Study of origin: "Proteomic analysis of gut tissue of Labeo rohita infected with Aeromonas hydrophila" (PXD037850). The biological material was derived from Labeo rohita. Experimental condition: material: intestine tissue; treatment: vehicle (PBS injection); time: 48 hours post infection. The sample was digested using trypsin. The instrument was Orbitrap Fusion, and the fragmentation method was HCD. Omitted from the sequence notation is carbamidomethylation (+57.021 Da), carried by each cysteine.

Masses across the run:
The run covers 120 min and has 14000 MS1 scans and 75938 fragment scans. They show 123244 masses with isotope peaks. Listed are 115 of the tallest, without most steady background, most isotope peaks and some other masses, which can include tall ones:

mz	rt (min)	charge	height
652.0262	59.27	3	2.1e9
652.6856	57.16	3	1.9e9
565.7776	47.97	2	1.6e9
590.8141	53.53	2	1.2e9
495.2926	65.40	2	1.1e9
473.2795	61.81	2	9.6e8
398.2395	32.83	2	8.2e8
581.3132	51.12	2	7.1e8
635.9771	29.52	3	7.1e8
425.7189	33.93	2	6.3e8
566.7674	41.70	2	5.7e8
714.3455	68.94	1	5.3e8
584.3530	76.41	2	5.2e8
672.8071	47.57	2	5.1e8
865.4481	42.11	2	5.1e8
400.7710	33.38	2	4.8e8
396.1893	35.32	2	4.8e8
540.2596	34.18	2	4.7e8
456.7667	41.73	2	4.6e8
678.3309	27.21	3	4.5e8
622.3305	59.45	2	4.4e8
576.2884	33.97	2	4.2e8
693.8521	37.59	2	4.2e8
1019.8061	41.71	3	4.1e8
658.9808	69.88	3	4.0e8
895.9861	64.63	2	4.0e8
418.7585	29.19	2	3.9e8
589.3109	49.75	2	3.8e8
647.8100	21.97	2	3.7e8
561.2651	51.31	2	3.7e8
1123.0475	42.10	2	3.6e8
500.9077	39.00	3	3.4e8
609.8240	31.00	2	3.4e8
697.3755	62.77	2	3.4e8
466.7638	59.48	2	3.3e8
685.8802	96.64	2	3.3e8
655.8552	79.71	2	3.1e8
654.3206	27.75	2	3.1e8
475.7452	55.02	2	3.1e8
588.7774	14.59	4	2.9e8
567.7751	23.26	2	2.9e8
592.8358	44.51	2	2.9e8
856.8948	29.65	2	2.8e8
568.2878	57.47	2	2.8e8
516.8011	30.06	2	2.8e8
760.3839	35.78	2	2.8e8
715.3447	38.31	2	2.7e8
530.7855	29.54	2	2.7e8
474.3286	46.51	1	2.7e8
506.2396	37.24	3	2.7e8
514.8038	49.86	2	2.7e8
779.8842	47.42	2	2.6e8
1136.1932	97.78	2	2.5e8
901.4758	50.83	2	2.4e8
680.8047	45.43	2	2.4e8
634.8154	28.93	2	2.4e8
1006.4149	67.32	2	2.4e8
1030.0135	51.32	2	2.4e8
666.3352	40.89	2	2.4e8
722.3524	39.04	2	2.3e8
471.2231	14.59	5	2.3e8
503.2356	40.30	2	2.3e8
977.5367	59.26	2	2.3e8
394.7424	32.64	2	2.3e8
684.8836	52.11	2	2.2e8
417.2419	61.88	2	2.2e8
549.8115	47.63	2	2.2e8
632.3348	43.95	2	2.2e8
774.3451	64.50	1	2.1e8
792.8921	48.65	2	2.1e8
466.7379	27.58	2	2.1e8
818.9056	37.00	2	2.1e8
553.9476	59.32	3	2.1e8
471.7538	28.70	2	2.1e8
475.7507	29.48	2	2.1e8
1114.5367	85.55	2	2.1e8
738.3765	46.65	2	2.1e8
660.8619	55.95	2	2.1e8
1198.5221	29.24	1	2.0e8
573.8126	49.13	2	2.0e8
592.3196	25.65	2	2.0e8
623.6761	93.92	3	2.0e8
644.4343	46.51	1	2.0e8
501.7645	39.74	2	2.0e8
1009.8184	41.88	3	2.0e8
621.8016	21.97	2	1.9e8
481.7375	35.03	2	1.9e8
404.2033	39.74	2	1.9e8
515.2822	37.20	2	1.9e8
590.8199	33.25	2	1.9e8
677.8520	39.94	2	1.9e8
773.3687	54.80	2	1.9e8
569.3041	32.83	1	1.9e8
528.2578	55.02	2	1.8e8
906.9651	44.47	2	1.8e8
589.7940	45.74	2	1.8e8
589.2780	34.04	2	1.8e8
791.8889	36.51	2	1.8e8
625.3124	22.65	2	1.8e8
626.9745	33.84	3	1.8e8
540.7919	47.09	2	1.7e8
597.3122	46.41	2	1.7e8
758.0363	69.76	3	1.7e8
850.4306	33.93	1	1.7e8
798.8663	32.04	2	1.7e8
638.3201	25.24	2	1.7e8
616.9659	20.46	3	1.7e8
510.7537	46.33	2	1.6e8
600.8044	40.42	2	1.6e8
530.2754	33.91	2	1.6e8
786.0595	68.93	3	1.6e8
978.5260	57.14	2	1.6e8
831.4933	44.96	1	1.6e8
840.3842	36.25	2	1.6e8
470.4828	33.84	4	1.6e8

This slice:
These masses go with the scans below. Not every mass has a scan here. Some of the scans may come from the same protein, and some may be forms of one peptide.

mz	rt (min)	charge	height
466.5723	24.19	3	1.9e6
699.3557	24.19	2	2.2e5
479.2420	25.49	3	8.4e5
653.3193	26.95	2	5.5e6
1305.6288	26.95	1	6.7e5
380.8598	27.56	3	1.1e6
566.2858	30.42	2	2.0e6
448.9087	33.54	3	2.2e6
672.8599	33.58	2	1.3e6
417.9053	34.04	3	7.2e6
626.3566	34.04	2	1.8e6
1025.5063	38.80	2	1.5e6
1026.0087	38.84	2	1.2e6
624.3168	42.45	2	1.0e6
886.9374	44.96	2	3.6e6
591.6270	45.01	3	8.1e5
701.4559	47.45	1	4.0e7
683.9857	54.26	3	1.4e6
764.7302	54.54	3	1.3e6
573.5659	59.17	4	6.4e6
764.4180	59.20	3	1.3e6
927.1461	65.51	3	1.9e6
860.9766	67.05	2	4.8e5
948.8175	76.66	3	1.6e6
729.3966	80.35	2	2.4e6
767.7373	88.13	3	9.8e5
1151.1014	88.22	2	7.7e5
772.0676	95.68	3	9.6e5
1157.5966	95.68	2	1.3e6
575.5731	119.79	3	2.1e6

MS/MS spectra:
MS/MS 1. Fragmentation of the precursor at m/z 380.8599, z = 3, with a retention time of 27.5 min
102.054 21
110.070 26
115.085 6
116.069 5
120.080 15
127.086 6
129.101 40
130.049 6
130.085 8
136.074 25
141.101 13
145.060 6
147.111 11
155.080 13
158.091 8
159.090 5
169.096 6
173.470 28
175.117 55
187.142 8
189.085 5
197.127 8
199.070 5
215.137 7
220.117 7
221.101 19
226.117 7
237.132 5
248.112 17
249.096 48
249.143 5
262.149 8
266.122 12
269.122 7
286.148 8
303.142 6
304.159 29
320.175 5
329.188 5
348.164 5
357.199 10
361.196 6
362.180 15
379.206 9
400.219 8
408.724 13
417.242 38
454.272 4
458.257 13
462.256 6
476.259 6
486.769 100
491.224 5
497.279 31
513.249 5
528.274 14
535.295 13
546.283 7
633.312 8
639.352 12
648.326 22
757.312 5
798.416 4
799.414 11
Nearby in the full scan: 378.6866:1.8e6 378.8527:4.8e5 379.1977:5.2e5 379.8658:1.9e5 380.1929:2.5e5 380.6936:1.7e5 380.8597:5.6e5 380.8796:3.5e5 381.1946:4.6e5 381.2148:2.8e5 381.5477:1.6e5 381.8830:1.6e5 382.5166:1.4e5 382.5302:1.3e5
Proposed peptide: QHLESELER (confidence 99%)
Protein: Kinectin-like isoform X2 (ROHU_037299, A0A498LSE6)
Peaks accounted for: 102.05 (E immonium), 110.07 (H immonium), 158.09 (y1-NH3+), 175.12 (y1+), 248.11 (b2-H2O+), 249.10 (b2-NH3+), 266.12 (b2+), 286.15 (y2-H2O+), 304.16 (y2+), 361.20 (b3-H2O+), 362.18 (b3-NH3+), 379.21 (b3+), 400.22 (y3-NH3+), 417.24 (y3+), 491.22 (b4-NH3+), 528.27 (y4-H2O+), 546.28 (y4+), 633.31 (y5+)

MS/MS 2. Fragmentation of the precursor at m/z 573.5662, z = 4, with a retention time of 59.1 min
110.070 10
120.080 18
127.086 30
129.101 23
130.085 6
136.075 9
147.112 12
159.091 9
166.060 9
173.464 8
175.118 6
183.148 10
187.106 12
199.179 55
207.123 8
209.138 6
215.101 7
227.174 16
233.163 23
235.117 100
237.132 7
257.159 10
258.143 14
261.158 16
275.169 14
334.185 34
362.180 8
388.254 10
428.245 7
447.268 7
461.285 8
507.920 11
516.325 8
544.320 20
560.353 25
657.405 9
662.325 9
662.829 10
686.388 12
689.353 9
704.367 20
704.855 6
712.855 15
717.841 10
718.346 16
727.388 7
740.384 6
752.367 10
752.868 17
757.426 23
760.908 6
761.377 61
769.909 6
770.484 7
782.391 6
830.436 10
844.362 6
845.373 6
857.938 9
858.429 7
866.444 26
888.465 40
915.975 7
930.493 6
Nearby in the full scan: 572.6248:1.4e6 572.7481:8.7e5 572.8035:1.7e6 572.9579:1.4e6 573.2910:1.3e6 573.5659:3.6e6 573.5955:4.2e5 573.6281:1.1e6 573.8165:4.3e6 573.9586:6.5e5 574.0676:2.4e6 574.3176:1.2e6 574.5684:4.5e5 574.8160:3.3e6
Proposed peptide: LLPHVPLPTNQNHQQWLQK (confidence 99%)
Protein: Kinectin-like isoform X2 (ROHU_037299, A0A498LSE6)
Peaks accounted for: 110.07 (H immonium), 129.10 (y1-H2O+), 130.09 (y1-NH3+), 147.11 (y1+), 159.09 (W immonium), 199.18 (a2+), 227.17 (b2+), 257.16 (y2-H2O+), 258.14 (y2-NH3+), 275.17 (y2+), 334.19 (int(PHV)), 388.25 (y3+), 447.27 (int(LPHV)), 461.29 (b4+), 507.92 (y12+++), 544.32 (int(PHVPL)), 560.35 (b5+), 657.41 (b6+), 662.33 (y10++), 662.83 (y10++ iso1), 712.86 (y11++), 752.37 (y12-H2O++), 752.87 (y12-NH3++), 761.38 (y12++), 770.48 (b7+), 830.44 (y6+), 857.94 (y14-NH3++), 866.44 (y14++), 915.98 (y15++)

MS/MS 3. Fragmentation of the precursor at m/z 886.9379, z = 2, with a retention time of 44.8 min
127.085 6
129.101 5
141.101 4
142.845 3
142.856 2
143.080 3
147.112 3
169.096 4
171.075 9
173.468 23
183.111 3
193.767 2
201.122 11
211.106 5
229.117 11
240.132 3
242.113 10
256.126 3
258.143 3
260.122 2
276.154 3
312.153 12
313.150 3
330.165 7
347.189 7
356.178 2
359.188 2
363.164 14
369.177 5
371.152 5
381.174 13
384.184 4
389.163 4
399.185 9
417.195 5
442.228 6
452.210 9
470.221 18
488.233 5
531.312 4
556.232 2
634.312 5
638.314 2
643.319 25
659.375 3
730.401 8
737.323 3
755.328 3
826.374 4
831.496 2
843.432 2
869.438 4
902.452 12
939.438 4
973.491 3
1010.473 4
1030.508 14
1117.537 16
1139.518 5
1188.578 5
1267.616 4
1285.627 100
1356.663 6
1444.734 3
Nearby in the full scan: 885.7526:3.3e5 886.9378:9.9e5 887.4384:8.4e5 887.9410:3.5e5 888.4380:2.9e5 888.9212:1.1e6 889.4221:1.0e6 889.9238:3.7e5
Proposed peptide: EVTSAPASGAGDAQALAEK (confidence 99%)
Protein: Kinectin-like isoform X2 (ROHU_037299, A0A498LSE6)
Peaks accounted for: 129.10 (y1-H2O+), 141.10 (int(AP-CO)), 147.11 (y1+), 169.10 (int(AP)), 201.12 (a2+), 211.11 (b2-H2O+), 229.12 (b2+), 240.13 (int(APA)), 242.11 (int(TSA-H2O)), 256.13 (int(SAP)), 258.14 (y2-H2O+), 260.12 (int(TSA)), 276.15 (y2+), 312.15 (b3-H2O+), 313.15 (int(PASG)), 330.17 (b3+), 347.19 (y3+), 359.19 (int(VTSA)), 384.18 (int(PASGA)), 399.19 (b4-H2O+), 417.20 (b4+), 470.22 (b5-H2O+), 488.23 (b5+), 531.31 (y5+), 634.31 (y14-H2O++), 638.31 (b7-H2O+), 643.32 (y14++), 659.38 (y6+), 730.40 (y7+), 902.45 (y9+), 973.49 (y10+), 1030.51 (y11+), 1117.54 (y12+), 1188.58 (y13+), 1267.62 (y14-H2O+), 1285.63 (y14+), 1356.66 (y15+)

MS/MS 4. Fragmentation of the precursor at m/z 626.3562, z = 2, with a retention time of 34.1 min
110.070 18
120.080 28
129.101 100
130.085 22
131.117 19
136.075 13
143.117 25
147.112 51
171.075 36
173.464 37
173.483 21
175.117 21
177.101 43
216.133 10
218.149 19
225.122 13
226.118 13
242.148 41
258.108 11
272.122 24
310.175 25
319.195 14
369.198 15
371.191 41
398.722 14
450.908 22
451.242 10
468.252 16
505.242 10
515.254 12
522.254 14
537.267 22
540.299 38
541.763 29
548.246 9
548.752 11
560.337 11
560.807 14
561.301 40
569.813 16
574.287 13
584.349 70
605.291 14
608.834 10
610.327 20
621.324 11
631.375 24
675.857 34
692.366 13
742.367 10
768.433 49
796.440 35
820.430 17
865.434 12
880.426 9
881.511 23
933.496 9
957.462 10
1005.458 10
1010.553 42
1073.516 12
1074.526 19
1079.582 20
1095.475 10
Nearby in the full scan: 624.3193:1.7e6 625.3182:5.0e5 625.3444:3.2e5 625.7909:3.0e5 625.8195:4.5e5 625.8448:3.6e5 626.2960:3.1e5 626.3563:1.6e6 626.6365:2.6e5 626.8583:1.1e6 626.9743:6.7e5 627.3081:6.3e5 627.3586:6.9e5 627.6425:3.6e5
Proposed peptide: IQELHAQLTAK (confidence 99%)
Protein: Kinectin-like isoform X2 (ROHU_037299, A0A498LSE6)
Peaks accounted for: 110.07 (H immonium), 129.10 (y1-H2O+), 130.09 (y1-NH3+), 147.11 (y1+), 218.15 (y2+), 225.12 (b2-NH3+), 242.15 (b2+), 319.20 (y3+), 371.19 (b3+), 560.34 (y5+), 560.81 (y10-H2O++), 561.30 (y10-NH3++), 569.81 (y10++), 621.32 (b5+), 631.38 (y6+), 692.37 (b6+), 768.43 (y7+), 820.43 (b7+), 881.51 (y8+), 933.50 (b8+), 1010.55 (y9+)

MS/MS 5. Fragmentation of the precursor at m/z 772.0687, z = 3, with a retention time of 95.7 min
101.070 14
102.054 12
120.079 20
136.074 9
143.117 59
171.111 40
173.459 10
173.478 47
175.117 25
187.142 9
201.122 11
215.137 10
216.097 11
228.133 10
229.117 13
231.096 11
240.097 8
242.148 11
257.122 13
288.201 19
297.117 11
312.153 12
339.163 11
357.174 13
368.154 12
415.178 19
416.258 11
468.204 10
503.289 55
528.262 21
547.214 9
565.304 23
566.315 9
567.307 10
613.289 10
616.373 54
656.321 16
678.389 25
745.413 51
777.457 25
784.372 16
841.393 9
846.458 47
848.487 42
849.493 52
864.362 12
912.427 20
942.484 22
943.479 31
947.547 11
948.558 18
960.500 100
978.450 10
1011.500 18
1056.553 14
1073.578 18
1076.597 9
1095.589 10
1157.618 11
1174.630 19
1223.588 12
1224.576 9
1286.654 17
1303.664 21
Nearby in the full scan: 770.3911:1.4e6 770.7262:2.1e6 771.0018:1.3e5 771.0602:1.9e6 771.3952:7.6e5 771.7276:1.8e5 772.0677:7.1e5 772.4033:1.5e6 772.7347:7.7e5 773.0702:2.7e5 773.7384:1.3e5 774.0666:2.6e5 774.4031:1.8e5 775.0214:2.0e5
Proposed peptide: AVEDLQQQVETLNTELSQLR (confidence 99%)
Protein: Kinectin-like isoform X2 (ROHU_037299, A0A498LSE6)
Peaks accounted for: 101.07 (Q immonium), 102.05 (E immonium), 143.12 (a2+), 171.11 (b2+), 175.12 (y1+), 187.14 (int(TL-CO)), 201.12 (int(LS)), 215.14 (int(TL)), 216.10 (int(NT)), 228.13 (int(QV)), 229.12 (int(VE)), 231.10 (int(ET)), 242.15 (int(LQ)), 257.12 (int(QQ)), 288.20 (y2+), 357.17 (int(DLQ)), 415.18 (b4+), 416.26 (y3+), 503.29 (y4+), 528.26 (b5+), 616.37 (y5+), 656.32 (b6+), 745.41 (y6+), 784.37 (b7+), 846.46 (y7+), 912.43 (b8+), 942.48 (y8-H2O+), 943.48 (y8-NH3+), 960.50 (y8+), 1011.50 (b9+), 1056.55 (y9-NH3+), 1073.58 (y9+), 1174.63 (y10+), 1223.59 (b11-H2O+), 1286.65 (y11-NH3+), 1303.66 (y11+)

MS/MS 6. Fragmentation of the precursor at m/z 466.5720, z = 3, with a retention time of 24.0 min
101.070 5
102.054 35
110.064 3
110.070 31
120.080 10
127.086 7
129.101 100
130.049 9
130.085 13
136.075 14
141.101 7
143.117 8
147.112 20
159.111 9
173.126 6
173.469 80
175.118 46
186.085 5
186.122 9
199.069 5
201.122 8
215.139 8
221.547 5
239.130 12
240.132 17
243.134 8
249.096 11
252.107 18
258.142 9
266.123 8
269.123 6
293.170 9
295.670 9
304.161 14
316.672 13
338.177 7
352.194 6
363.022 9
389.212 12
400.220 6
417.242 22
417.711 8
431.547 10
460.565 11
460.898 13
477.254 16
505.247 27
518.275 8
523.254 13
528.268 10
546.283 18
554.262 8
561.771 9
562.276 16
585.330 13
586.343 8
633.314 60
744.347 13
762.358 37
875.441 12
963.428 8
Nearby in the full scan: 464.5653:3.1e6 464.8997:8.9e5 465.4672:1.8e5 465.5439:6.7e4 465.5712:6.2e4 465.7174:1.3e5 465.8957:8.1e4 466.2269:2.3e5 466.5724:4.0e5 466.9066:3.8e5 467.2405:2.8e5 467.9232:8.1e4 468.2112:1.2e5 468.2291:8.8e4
Compared with scan 1, this peptide measures about 257.14 Da heavier. Recurring here: scan 1's y1+, y2+, y3+, y4+ and y5+. Shifted by that mass: scan 1's b2+ to 523.25 (b4+ here).
Proposed peptide: EKQHLESELER (confidence 99%)
Protein: Kinectin-like isoform X2 (ROHU_037299, A0A498LSE6)
Peaks accounted for: 101.07 (Q immonium), 102.05 (a1+), 110.07 (H immonium), 175.12 (y1+), 240.13 (b2-H2O+), 258.14 (b2+), 266.12 (int(QH)), 304.16 (y2+), 400.22 (y3-NH3+), 417.24 (y3+), 460.57 (p-H2O+++), 460.90 (p-NH3+++), 505.25 (b4-H2O+), 523.25 (b4+), 528.27 (y4-H2O+), 546.28 (y4+), 561.77 (y9-H2O++), 633.31 (y5+), 744.35 (y6-H2O+), 762.36 (y6+), 875.44 (y7+)

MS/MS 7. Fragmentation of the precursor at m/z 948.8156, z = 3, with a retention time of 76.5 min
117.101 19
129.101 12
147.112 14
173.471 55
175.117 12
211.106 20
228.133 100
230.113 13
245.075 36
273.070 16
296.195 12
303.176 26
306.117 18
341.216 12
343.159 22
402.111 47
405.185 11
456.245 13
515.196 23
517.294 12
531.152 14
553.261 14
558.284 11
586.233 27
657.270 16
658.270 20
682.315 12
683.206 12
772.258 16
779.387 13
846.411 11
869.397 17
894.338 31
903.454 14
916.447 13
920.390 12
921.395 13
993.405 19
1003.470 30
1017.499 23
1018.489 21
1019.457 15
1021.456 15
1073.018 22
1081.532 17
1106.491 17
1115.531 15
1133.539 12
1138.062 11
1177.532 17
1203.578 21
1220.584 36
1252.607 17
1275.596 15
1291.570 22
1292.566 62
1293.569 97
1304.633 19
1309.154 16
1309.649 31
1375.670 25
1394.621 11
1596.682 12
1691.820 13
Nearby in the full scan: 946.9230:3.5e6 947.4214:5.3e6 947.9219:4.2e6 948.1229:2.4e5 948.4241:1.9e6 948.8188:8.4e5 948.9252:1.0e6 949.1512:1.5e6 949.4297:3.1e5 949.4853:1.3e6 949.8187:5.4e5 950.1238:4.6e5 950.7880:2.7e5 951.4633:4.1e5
Proposed peptide: VQIDNLQTQLSTQATTVSHFDELQK (confidence 99%)
Protein: Kinectin-like isoform X2 (ROHU_037299, A0A498LSE6)
Peaks accounted for: 129.10 (y1-H2O+), 147.11 (y1+), 211.11 (b2-NH3+), 228.13 (b2+), 341.22 (b3+), 343.16 (int(IDN)), 456.25 (b4+), 517.29 (y4+), 553.26 (b5-NH3+), 779.39 (y6+), 846.41 (y15++), 916.45 (y7+), 1003.47 (y8+), 1017.50 (y18++), 1073.02 (y19-NH3++), 1081.53 (y19++), 1138.06 (y20++), 1203.58 (y10+), 1220.58 (b22-NH3++), 1252.61 (y22++), 1304.63 (y11+), 1309.15 (y23++), 1309.65 (y23++ iso1), 1375.67 (y12+), 1691.82 (y15+)

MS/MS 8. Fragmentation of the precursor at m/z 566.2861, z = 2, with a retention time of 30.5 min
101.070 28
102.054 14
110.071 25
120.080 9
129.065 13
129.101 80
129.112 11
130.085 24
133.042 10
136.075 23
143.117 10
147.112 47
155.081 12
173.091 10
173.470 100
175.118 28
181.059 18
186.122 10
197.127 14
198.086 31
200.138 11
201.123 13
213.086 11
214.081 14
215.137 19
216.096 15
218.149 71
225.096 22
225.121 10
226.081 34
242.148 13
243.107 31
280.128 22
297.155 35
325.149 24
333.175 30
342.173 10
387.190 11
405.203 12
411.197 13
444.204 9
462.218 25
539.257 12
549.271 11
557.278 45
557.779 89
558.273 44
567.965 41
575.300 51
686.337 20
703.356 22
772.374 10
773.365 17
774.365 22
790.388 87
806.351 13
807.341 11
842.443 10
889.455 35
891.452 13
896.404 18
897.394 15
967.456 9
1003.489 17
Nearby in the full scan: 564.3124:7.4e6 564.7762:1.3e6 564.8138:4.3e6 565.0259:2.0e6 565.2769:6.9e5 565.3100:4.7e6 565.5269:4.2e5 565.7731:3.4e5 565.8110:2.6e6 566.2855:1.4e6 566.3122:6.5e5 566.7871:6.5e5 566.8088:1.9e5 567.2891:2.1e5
Proposed peptide: QNVSQLEDAK (confidence 99%)
Protein: Kinectin-like isoform X2 (ROHU_037299, A0A498LSE6)
Peaks accounted for: 101.07 (a1+), 102.05 (E immonium), 129.10 (y1-H2O+), 130.09 (y1-NH3+), 147.11 (y1+), 198.09 (int(SQ-H2O)), 200.14 (y2-H2O+), 201.12 (y2-NH3+), 216.10 (int(SQ)), 218.15 (y2+), 225.10 (b2-H2O+), 226.08 (b2-NH3+), 242.15 (int(QL)), 243.11 (b2+), 325.15 (b3-NH3+), 333.18 (y3+), 342.17 (b3+), 411.20 (b4-H2O+), 444.20 (y4-H2O+), 462.22 (y4+), 539.26 (b5-H2O+), 557.28 (p-H2O++), 558.27 (y5-NH3+), 575.30 (y5+), 686.34 (y6-NH3+), 703.36 (y6+), 772.37 (y7-H2O+), 773.37 (y7-NH3+), 790.39 (y7+), 889.46 (y8+), 896.40 (b8-H2O+), 897.39 (b8-NH3+), 1003.49 (y9+)

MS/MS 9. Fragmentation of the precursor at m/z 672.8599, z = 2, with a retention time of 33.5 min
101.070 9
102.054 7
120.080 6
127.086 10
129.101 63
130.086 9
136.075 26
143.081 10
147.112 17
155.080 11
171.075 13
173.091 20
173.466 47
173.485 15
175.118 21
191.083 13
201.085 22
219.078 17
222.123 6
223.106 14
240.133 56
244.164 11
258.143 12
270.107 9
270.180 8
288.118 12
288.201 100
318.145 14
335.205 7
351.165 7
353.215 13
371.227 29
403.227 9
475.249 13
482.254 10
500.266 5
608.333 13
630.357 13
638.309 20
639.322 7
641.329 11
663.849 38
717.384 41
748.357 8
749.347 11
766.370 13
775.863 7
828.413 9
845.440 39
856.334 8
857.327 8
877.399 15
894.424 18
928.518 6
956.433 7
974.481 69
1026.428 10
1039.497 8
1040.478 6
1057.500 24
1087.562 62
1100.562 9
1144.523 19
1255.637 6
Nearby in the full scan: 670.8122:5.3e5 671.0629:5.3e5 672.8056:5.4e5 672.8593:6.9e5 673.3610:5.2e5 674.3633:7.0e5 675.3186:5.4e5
Proposed peptide: EKLEQSQVDLR (confidence 99%)
Protein: Kinectin-like isoform X2 (ROHU_037299, A0A498LSE6)
Peaks accounted for: 101.07 (Q immonium), 102.05 (a1+), 175.12 (y1+), 240.13 (b2-H2O+), 258.14 (b2+), 288.20 (y2+), 353.22 (b3-H2O+), 371.23 (b3+), 403.23 (y3+), 482.25 (b4-H2O+), 500.27 (b4+), 608.33 (y10++), 630.36 (y5+), 663.85 (p-H2O++), 717.38 (y6+), 828.41 (y7-NH3+), 845.44 (y7+), 974.48 (y8+), 1039.50 (b9-H2O+), 1040.48 (b9-NH3+), 1057.50 (b9+), 1087.56 (y9+)
Likely interfering peptide: AESYQQYGEAAK (2+, m/z 672.81): 147.11 (y1+), 201.09 (b2+), 288.12 (b3+), 475.25 (y5+), 638.31 (y6+), 766.37 (y7+), 894.42 (y8+), 1144.52 (y10+)

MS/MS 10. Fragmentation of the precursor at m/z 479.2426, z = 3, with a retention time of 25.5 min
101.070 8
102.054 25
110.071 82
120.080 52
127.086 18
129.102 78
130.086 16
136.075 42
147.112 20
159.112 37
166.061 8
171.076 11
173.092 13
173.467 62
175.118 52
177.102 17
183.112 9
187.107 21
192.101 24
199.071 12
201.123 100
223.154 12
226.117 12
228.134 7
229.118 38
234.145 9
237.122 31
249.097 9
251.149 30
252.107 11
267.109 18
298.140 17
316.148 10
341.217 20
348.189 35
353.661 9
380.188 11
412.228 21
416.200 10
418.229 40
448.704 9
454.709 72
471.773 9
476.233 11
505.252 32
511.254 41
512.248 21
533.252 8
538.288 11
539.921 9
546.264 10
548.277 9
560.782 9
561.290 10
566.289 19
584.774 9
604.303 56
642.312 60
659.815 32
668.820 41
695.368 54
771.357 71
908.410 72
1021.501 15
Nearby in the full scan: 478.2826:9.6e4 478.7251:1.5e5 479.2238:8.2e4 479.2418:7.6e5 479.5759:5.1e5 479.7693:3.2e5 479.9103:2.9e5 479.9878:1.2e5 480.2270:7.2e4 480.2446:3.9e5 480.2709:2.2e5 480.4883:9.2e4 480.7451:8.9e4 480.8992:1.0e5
Proposed peptide: VESVLHEHCVAR (confidence 99%)
Protein: Kinectin-like isoform X2 (ROHU_037299, A0A498LSE6)
Peaks accounted for: 102.05 (E immonium), 110.07 (H immonium), 159.11 (int(SV-CO)), 175.12 (y1+), 187.11 (int(SV)), 201.12 (a2+), 223.15 (int(LH-CO)), 229.12 (b2+), 249.10 (int(HE-H2O)), 251.15 (int(LH)), 267.11 (int(HE)), 298.14 (b3-H2O+), 316.15 (b3+), 454.71 (y7++), 505.25 (y4+), 511.25 (y8++), 560.78 (y9++), 561.29 (y9++ iso1), 604.30 (y10++), 642.31 (y5+), 659.82 (y11-H2O++), 668.82 (y11++), 771.36 (y6+), 908.41 (y7+), 1021.50 (y8+)

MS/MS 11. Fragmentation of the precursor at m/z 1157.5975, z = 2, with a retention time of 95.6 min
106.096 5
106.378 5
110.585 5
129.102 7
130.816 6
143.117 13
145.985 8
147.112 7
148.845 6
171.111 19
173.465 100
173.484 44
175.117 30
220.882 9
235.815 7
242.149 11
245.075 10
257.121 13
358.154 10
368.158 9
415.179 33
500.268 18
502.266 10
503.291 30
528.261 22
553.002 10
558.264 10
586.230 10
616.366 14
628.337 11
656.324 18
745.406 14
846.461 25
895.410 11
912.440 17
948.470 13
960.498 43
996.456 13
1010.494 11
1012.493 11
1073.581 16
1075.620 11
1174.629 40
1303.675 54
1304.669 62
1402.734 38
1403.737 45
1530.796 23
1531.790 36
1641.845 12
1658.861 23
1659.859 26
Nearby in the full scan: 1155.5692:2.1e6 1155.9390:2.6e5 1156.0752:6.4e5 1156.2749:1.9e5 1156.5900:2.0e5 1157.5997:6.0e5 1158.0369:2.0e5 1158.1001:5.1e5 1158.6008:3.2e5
Same neutral mass as scan 5, in a different charge state and at about the same time. Recurring here: that scan's y4+, y5+, y6+, y7+, y8+, y9+, y10+ and y11+.
Proposed peptide: AVEDLQQQVETLNTELSQLR (confidence 99%)
Protein: Kinectin-like isoform X2 (ROHU_037299, A0A498LSE6)
Peaks accounted for: 143.12 (a2+), 171.11 (b2+), 175.12 (y1+), 242.15 (int(LQ)), 245.08 (int(ED)), 257.12 (int(QQ)), 358.15 (int(EDL)), 415.18 (b4+), 500.27 (a5+), 503.29 (y4+), 528.26 (b5+), 616.37 (y5+), 656.32 (b6+), 745.41 (y6+), 846.46 (y7+), 895.41 (b8-NH3+), 912.44 (b8+), 960.50 (y8+), 1073.58 (y9+), 1174.63 (y10+), 1303.68 (y11+), 1304.67 (y11+ iso1), 1402.73 (y12+), 1403.74 (y12+ iso1), 1530.80 (y13+), 1531.79 (y13+ iso1), 1641.85 (y14-NH3+), 1658.86 (y14+), 1659.86 (y14+ iso1)

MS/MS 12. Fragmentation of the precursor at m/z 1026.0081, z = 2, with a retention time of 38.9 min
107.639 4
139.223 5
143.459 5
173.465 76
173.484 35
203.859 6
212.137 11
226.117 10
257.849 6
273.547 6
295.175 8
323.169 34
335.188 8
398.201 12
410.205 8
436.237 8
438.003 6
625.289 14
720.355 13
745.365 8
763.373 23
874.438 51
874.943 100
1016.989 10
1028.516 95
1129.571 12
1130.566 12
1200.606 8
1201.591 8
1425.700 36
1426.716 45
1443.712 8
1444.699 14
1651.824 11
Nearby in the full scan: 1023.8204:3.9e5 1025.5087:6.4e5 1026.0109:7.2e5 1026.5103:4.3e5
Proposed peptide: QSSPPQPQATPPAPTETTSK picked at isotope +1 (confidence 90%)
Protein: Kinectin-like isoform X2 (ROHU_037299, A0A498LSE6)
Peaks accounted for: 323.17 (int(PPQ)), 335.19 (y3+), 398.20 (int(PQAT)), 436.24 (y4+), 625.29 (b6+), 745.37 (y7-H2O+), 763.37 (y7+), 874.44 (y17++), 874.94 (y17++ iso1), 1016.99 (p-NH3++), 1028.52 (y10+), 1129.57 (y11+), 1130.57 (y11+ iso1), 1200.61 (y12+), 1425.70 (y14+)

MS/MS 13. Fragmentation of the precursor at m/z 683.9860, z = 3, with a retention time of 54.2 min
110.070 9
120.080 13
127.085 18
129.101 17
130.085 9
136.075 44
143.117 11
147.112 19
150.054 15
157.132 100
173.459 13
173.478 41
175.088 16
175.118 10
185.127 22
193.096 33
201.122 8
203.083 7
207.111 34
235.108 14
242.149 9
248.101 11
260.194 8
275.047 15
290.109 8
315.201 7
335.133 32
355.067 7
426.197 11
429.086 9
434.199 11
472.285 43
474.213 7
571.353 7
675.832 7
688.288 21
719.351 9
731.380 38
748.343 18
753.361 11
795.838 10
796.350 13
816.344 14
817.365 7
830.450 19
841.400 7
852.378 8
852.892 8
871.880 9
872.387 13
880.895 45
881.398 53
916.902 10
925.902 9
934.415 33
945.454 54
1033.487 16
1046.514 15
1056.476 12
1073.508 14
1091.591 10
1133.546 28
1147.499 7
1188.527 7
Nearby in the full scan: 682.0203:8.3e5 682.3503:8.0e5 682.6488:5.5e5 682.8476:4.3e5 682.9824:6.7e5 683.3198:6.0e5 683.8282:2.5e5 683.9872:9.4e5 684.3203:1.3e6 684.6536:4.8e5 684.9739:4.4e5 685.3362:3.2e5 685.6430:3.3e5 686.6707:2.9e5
Proposed peptide: KKESGGSGVGGGGGGESEEDLR picked at isotope +1 (confidence 55%) or another sequence or form (confidence 45%)
Protein: Kinectin-like isoform X2 (ROHU_037299, A0A498LSE6), if the peptide is right
Peaks accounted for: 129.10 (b2++), 175.12 (y1+), 731.38 (b8+), 748.34 (y6+), 830.45 (b9+), 872.39 (b20-H2O++), 934.42 (y8+)

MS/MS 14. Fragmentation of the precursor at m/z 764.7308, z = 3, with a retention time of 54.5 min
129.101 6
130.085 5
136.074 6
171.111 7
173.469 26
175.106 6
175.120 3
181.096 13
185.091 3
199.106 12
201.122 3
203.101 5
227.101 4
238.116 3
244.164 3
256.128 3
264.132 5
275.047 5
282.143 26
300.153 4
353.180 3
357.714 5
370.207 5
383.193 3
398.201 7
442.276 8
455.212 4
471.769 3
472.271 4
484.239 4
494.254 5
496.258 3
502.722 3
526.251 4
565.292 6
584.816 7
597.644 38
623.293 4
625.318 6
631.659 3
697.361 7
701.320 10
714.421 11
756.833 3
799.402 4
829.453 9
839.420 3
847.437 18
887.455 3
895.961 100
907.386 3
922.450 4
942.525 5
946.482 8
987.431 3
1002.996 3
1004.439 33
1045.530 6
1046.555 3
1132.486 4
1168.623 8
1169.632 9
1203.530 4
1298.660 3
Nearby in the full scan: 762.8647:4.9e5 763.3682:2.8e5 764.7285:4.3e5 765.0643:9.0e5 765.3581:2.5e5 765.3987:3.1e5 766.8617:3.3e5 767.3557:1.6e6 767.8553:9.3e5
Proposed peptide: TTPTTPPALDEPEIN(deam)GSKPAVR (confidence 99%)
Protein: Kinectin-like isoform X2 (ROHU_037299, A0A498LSE6)
Peaks accounted for: 171.11 (int(AV)), 175.11 (a2+), 175.12 (y1+), 181.10 (int(TP-H2O)), 185.09 (b2-H2O+), 199.11 (int(TP)), 203.10 (b2+), 227.10 (int(EP)), 282.14 (b3-H2O+), 300.15 (b3+), 357.71 (y7++), 370.21 (int(GSKP)), 383.19 (b4-H2O+), 442.28 (y4+), 455.21 (int(LDEP)), 471.77 (y9++), 484.24 (b5-H2O+), 494.25 (int(PTTPP)), 526.25 (int(PALDE)), 565.29 (int(PTTPPA)), 584.82 (y11++), 697.36 (y20+++), 714.42 (y7+), 829.45 (y8+), 847.44 (y16++), 887.46 (y17-NH3++), 895.96 (y17++), 942.53 (y9+), 946.48 (y18++), 1045.53 (y20++), 1168.62 (y11+), 1169.63 (y11+ iso1)

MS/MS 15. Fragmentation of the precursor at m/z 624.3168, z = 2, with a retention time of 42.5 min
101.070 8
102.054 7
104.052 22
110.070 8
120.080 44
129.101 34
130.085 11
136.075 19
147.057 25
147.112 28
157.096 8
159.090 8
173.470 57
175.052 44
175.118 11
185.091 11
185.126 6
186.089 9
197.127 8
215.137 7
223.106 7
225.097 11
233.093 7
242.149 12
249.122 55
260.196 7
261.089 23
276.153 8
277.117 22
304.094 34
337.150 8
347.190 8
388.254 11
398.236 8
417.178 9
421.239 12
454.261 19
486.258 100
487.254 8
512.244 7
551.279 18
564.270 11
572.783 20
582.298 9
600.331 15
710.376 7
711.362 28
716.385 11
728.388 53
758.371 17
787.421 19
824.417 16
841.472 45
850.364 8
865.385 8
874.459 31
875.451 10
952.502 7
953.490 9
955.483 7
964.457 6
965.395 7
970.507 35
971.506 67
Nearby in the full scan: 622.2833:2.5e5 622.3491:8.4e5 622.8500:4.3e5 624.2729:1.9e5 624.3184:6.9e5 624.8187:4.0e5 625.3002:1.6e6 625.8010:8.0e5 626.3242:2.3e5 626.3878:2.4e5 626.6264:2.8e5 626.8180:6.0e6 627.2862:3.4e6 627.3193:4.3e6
Proposed peptide: FEPSAQQLAEK (confidence 99%)
Protein: Kinectin-like isoform X2 (ROHU_037299, A0A498LSE6)
Peaks accounted for: 101.07 (Q immonium), 102.05 (E immonium), 120.08 (F immonium), 129.10 (y1-H2O+), 130.09 (y1-NH3+), 147.11 (y1+), 249.12 (a2+), 276.15 (y2+), 277.12 (b2+), 347.19 (y3+), 486.26 (y9++), 512.24 (int(PSAQQ)), 716.39 (y6+), 787.42 (y7+), 874.46 (y8+), 953.49 (y9-H2O+), 971.51 (y9+)

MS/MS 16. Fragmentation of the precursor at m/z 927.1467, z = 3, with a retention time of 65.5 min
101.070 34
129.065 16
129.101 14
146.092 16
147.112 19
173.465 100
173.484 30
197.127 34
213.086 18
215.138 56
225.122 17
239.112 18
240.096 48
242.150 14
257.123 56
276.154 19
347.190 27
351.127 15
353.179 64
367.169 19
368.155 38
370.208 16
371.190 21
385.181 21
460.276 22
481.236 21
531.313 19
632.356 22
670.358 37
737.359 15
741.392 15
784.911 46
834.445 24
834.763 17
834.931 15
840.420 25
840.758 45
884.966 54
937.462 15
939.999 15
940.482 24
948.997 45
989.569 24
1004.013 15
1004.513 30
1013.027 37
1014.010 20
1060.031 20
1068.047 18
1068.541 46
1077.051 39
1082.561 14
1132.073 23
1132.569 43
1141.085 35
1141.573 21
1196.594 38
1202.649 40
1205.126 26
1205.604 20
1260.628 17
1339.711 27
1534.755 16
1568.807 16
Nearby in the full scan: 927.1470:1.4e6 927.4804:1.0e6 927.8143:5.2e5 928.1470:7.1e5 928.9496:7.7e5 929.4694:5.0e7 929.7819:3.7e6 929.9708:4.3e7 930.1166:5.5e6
Proposed peptide: EIQQQQQQTVSAAHSQELLTALAEK (confidence 99%)
Protein: Kinectin-like isoform X2 (ROHU_037299, A0A498LSE6)
Peaks accounted for: 101.07 (Q immonium), 129.10 (y1-H2O+), 147.11 (y1+), 215.14 (a2+), 225.12 (b2-H2O+), 242.15 (int(IQ)), 257.12 (int(QQ)), 276.15 (y2+), 347.19 (y3+), 353.18 (b3-H2O+), 367.17 (int(SAAH)), 370.21 (int(IQQ)), 371.19 (b3+), 385.18 (int(QQQ)), 460.28 (y4+), 481.24 (b4-H2O+), 531.31 (y5+), 632.36 (y6+), 670.36 (y12++), 737.36 (b6-H2O+), 741.39 (y14++), 784.91 (y15++), 834.45 (y16++), 884.97 (y17++), 940.00 (y18-H2O++), 940.48 (y18-NH3++), 949.00 (y18++), 1004.01 (y19-H2O++), 1004.51 (y19-NH3++), 1013.03 (y19++), 1068.05 (y20-H2O++), 1068.54 (y20-NH3++), 1077.05 (y20++), 1132.07 (y21-H2O++), 1132.57 (y21-NH3++), 1141.09 (y21++), 1196.59 (y22-NH3++), 1202.65 (y11+), 1260.63 (y23-NH3++), 1339.71 (y12+), 1568.81 (y15+)

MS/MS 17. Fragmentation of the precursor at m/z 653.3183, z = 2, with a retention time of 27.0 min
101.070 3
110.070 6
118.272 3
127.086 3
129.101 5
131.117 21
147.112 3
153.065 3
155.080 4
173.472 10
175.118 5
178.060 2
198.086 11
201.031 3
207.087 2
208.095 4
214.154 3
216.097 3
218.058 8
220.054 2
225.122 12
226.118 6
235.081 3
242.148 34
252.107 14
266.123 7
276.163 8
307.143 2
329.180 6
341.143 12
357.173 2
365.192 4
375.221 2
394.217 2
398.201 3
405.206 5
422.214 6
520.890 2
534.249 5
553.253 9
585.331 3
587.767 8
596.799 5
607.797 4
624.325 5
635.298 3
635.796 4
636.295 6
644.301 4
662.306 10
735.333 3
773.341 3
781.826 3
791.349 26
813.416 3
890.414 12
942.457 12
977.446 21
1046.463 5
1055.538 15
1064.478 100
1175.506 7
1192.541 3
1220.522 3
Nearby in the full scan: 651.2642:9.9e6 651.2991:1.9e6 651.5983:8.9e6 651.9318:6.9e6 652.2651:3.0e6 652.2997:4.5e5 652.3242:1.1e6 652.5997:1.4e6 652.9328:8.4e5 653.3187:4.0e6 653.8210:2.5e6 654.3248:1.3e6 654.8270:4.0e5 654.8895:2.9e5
Proposed peptide: LQSSVEQEETR (confidence 99%)
Protein: Kinectin-like isoform X2 (ROHU_037299, A0A498LSE6)
Peaks accounted for: 101.07 (Q immonium), 175.12 (y1+), 198.09 (int(QS-H2O)), 214.15 (a2+), 216.10 (int(QS)), 225.12 (b2-NH3+), 242.15 (b2+), 276.16 (y2+), 329.18 (b3+), 357.17 (int(VEQ)), 398.20 (b4-H2O+), 405.21 (y3+), 534.25 (y4+), 587.77 (y10-H2O++), 662.31 (y5+), 773.34 (y6-H2O+), 791.35 (y6+), 890.41 (y7+), 977.45 (y8+), 1046.46 (y9-H2O+), 1064.48 (y9+), 1175.51 (y10-NH3+), 1192.54 (y10+)

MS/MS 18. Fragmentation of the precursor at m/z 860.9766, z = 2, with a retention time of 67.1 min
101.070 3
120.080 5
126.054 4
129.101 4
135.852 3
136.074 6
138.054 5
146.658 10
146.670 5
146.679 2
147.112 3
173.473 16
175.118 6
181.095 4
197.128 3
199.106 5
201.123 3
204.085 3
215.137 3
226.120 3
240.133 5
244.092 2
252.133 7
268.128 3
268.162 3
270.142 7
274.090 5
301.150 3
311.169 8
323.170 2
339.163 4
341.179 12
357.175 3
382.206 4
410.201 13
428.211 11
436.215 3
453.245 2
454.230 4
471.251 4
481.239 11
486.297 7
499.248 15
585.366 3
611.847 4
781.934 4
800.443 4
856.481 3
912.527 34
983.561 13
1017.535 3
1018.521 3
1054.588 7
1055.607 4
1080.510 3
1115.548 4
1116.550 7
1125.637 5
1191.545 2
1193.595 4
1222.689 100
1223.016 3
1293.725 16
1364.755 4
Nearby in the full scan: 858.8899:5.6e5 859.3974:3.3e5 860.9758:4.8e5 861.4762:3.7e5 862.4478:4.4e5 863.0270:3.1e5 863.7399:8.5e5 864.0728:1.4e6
Proposed peptide: ASPTAAPAAAPMVVPLTR (confidence 99%)
Protein: Kinectin-like isoform X2 (ROHU_037299, A0A498LSE6)
Peaks accounted for: 175.12 (y1+), 181.10 (int(PT-H2O)), 197.13 (int(VP)), 199.11 (int(PT)), 215.14 (int(LT)), 240.13 (int(AAP)), 252.13 (int(PTA-H2O)), 270.14 (int(PTA)), 311.17 (int(AAPA)), 339.16 (b4-H2O+), 341.18 (int(PTAA)), 357.18 (b4+), 410.20 (b5-H2O+), 428.21 (b5+), 471.25 (a6+), 481.24 (b6-H2O+), 486.30 (y4+), 499.25 (b6+), 585.37 (y5+), 611.85 (y12++), 781.93 (y16++), 912.53 (y8+), 983.56 (y9+), 1125.64 (y11+), 1222.69 (y12+), 1293.73 (y13+), 1364.76 (y14+)

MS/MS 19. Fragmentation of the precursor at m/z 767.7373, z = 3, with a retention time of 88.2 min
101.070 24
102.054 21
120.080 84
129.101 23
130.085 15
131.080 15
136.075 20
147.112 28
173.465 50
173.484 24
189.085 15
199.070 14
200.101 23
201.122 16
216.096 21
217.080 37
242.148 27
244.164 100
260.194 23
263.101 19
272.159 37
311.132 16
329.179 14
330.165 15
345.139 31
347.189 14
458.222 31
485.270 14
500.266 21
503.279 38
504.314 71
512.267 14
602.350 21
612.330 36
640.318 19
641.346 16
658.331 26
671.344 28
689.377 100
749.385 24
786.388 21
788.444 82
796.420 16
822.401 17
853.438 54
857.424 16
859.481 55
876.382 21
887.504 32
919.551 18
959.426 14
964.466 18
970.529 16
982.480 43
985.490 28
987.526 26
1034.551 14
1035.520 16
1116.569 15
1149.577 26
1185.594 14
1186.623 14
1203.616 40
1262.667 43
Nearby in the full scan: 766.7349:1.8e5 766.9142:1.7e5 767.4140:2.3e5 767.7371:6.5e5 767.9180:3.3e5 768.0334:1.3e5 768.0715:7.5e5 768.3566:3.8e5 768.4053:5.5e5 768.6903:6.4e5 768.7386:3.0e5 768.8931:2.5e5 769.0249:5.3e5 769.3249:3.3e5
Proposed peptide: TDLQSLQAQISEQAVSVDQLK (confidence 99%)
Protein: Kinectin-like isoform X2 (ROHU_037299, A0A498LSE6)
Peaks accounted for: 101.07 (Q immonium), 102.05 (E immonium), 129.10 (y1-H2O+), 130.09 (y1-NH3+), 147.11 (y1+), 189.09 (a2+), 199.07 (b2-H2O+), 217.08 (b2+), 260.19 (y2+), 329.18 (int(LQS)), 330.17 (b3+), 345.14 (int(SEQ)), 458.22 (b4+), 485.27 (y4-H2O+), 503.28 (y4+), 602.35 (y5+), 640.32 (b6-H2O+), 658.33 (b6+), 689.38 (y6+), 749.39 (y14-H2O++), 786.39 (b7+), 788.44 (y7+), 857.42 (b8+), 859.48 (y8+), 970.53 (y9-NH3+), 985.49 (b9+), 987.53 (y9+), 1034.55 (y19-NH3++), 1116.57 (y10+), 1185.59 (b11+), 1203.62 (y11+)

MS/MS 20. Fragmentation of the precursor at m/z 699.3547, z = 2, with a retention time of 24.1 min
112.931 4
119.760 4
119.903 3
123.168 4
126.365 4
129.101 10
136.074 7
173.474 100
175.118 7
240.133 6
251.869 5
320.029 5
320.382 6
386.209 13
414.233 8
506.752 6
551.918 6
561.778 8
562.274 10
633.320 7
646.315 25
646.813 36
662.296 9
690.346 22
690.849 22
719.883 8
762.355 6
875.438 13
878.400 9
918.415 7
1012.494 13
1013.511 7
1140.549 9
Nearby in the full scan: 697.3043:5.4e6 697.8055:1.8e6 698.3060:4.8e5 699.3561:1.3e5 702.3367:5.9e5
Same neutral mass as scan 6, at another charge and at about the same time. Shared peaks include scan 6's y1+, y5+, y6+ and y7+.
Proposed peptide: EKQHLESELER (confidence 99%)
Protein: Kinectin-like isoform X2 (ROHU_037299, A0A498LSE6)
Peaks accounted for: 175.12 (y1+), 240.13 (b2-H2O+), 506.75 (y8++), 561.78 (y9-H2O++), 562.27 (y9-NH3++), 633.32 (y5+), 690.35 (p-H2O++), 690.85 (p-H2O++ iso1), 762.36 (y6+), 875.44 (y7+), 1012.49 (y8+), 1140.55 (y9+)

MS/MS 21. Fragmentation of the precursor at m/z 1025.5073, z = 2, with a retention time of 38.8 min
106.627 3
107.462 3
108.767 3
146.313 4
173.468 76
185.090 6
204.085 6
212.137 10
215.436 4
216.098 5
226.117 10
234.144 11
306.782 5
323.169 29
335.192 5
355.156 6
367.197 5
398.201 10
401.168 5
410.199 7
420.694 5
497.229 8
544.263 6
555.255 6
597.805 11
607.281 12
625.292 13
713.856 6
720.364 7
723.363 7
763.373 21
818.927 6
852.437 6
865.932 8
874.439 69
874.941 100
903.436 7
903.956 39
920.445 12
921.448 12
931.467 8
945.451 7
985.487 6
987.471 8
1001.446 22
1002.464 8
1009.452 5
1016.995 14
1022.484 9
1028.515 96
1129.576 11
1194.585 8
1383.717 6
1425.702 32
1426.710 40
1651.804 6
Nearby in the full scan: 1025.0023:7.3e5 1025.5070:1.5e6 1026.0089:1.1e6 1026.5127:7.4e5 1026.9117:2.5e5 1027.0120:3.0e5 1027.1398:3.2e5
Proposed peptide: QSSPPQPQATPPAPTETTSK (confidence 99%)
Protein: Kinectin-like isoform X2 (ROHU_037299, A0A498LSE6)
Peaks accounted for: 216.10 (b2+), 234.14 (y2+), 323.17 (int(PPQ)), 335.19 (y3+), 367.20 (int(ATPP)), 398.20 (int(PQAT)), 410.20 (int(SPPQ)), 497.23 (b5+), 607.28 (b6-H2O+), 625.29 (b6+), 763.37 (y7+), 865.93 (y17-NH3++), 874.44 (y17++), 874.94 (y17++ iso1), 903.44 (b9-H2O+), 921.45 (b9+), 931.47 (y9+), 1017.00 (p-NH3++), 1022.48 (b10+), 1028.52 (y10+), 1129.58 (y11+), 1425.70 (y14+), 1426.71 (y14+ iso1)

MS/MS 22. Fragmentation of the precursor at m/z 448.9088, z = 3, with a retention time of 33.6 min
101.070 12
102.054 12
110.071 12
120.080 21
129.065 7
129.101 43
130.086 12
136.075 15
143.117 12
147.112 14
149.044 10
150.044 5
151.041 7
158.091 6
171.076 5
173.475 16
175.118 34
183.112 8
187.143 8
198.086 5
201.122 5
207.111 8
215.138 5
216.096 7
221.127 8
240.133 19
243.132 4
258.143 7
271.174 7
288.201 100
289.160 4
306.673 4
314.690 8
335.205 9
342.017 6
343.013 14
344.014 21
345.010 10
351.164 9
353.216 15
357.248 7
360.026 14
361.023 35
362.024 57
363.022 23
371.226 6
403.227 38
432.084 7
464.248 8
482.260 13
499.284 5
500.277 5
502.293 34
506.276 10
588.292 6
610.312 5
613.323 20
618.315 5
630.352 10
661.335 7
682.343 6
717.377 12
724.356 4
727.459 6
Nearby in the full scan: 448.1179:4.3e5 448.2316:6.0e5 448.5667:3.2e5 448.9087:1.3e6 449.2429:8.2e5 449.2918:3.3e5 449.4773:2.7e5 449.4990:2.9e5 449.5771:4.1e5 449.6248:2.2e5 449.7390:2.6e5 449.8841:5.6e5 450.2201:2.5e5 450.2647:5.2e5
The same neutral mass as scan 9, at another charge and at about the same time. The peaks in common include scan 9's b2+, b3+, y1+, y2+, y3+, y5+ and y6+.
Proposed peptide: EKLEQSQVDLR (confidence 99%)
Protein: Kinectin-like isoform X2 (ROHU_037299, A0A498LSE6)
Peaks accounted for: 101.07 (Q immonium), 102.05 (a1+), 158.09 (y1-NH3+), 175.12 (y1+), 240.13 (b2-H2O+), 258.14 (b2+), 271.17 (y2-NH3+), 288.20 (y2+), 306.67 (y5-H2O++), 353.22 (b3-H2O+), 371.23 (b3+), 403.23 (y3+), 482.26 (b4-H2O+), 499.28 (int(KLEQ)), 502.29 (y4+), 610.31 (b5-H2O+), 613.32 (y5-NH3+), 630.35 (y5+), 717.38 (y6+)

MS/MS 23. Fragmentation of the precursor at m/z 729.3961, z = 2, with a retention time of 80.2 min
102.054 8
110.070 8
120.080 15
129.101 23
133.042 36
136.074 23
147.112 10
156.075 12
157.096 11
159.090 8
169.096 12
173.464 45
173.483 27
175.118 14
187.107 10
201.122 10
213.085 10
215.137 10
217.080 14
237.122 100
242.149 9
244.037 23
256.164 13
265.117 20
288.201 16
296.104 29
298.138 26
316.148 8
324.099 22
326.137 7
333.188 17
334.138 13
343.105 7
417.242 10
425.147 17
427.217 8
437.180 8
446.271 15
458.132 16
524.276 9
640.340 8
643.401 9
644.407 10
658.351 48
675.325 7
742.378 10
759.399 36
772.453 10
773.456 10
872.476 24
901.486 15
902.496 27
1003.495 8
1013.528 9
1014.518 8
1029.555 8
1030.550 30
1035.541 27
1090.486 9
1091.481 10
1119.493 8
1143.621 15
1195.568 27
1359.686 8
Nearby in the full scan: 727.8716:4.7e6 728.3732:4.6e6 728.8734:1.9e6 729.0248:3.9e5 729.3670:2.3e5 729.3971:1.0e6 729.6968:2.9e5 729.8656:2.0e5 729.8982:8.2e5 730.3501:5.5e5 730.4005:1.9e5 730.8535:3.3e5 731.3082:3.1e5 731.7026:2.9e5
Proposed peptide: VSELQEELLELR (confidence 90%)
Protein: Kinectin-like isoform X2 (ROHU_037299, A0A498LSE6)
Peaks accounted for: 102.05 (E immonium), 169.10 (b2-H2O+), 175.12 (y1+), 187.11 (b2+), 288.20 (y2+), 298.14 (b3-H2O+), 316.15 (b3+), 417.24 (y3+), 772.45 (y6+), 901.49 (y7+), 1029.56 (y8+)
Likely interfering peptide: TYCYLTPDLWK (2+, m/z 730.35): 147.11 (y1+), 265.12 (b2+), 333.19 (y2+), 425.15 (b3+), 446.27 (y3+), 658.35 (y5+), 759.40 (y6+), 1035.54 (y8+), 1195.57 (y9+)

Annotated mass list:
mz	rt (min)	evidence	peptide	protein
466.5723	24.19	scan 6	EKQHLESELER	Kinectin-like isoform X2 (A0A498LSE6)
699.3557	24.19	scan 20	EKQHLESELER	Kinectin-like isoform X2 (A0A498LSE6)
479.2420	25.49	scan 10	VESVLHEHCVAR	Kinectin-like isoform X2 (A0A498LSE6)
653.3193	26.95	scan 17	LQSSVEQEETR	Kinectin-like isoform X2 (A0A498LSE6)
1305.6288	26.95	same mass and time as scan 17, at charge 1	LQSSVEQEETR	Kinectin-like isoform X2 (A0A498LSE6)
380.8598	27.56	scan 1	QHLESELER	Kinectin-like isoform X2 (A0A498LSE6)
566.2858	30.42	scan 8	QNVSQLEDAK	Kinectin-like isoform X2 (A0A498LSE6)
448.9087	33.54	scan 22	EKLEQSQVDLR	Kinectin-like isoform X2 (A0A498LSE6)
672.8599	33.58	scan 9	EKLEQSQVDLR	Kinectin-like isoform X2 (A0A498LSE6)
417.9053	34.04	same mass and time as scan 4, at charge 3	IQELHAQLTAK	Kinectin-like isoform X2 (A0A498LSE6)
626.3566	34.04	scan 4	IQELHAQLTAK	Kinectin-like isoform X2 (A0A498LSE6)
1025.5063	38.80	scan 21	QSSPPQPQATPPAPTETTSK	Kinectin-like isoform X2 (A0A498LSE6)
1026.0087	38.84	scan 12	QSSPPQPQATPPAPTETTSK picked at isotope +1	Kinectin-like isoform X2 (A0A498LSE6)
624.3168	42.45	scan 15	FEPSAQQLAEK	Kinectin-like isoform X2 (A0A498LSE6)
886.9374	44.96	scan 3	EVTSAPASGAGDAQALAEK	Kinectin-like isoform X2 (A0A498LSE6)
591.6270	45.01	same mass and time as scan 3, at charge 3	EVTSAPASGAGDAQALAEK	Kinectin-like isoform X2 (A0A498LSE6)
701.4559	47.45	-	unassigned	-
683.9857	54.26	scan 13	KKESGGSGVGGGGGGESEEDLR picked at isotope +1 (uncertain)	Kinectin-like isoform X2 (A0A498LSE6), if the peptide is right
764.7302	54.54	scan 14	TTPTTPPALDEPEIN(deam)GSKPAVR	Kinectin-like isoform X2 (A0A498LSE6)
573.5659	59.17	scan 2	LLPHVPLPTNQNHQQWLQK	Kinectin-like isoform X2 (A0A498LSE6)
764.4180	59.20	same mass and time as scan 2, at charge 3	LLPHVPLPTNQNHQQWLQK	Kinectin-like isoform X2 (A0A498LSE6)
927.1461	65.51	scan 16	EIQQQQQQTVSAAHSQELLTALAEK	Kinectin-like isoform X2 (A0A498LSE6)
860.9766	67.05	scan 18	ASPTAAPAAAPMVVPLTR	Kinectin-like isoform X2 (A0A498LSE6)
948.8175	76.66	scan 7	VQIDNLQTQLSTQATTVSHFDELQK	Kinectin-like isoform X2 (A0A498LSE6)
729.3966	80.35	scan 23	VSELQEELLELR	Kinectin-like isoform X2 (A0A498LSE6)
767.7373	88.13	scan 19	TDLQSLQAQISEQAVSVDQLK	Kinectin-like isoform X2 (A0A498LSE6)
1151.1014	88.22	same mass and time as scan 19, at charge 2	TDLQSLQAQISEQAVSVDQLK	Kinectin-like isoform X2 (A0A498LSE6)
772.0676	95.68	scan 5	AVEDLQQQVETLNTELSQLR	Kinectin-like isoform X2 (A0A498LSE6)
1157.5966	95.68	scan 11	AVEDLQQQVETLNTELSQLR	Kinectin-like isoform X2 (A0A498LSE6)
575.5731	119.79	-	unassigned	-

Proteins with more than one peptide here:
- Scans 1, 2, 3, 4, 5, 6, 7, 8, 9, 10, 11, 12, 14, 15, 16, 17, 18, 19, 20, 21, 22 and 23: 18 peptides of Kinectin-like isoform X2 (ROHU_037299, A0A498LSE6). These scans cover residues 138-177, 187-206, 328-338, 373-384, 482-491, 597-621, 665-685, 781-800, 813-823, 837-861, 865-876, 907-925, 937-955, 987-997, 1000-1010 and 1038-1048 of its 1653 residues. Scan 13 may belong here too.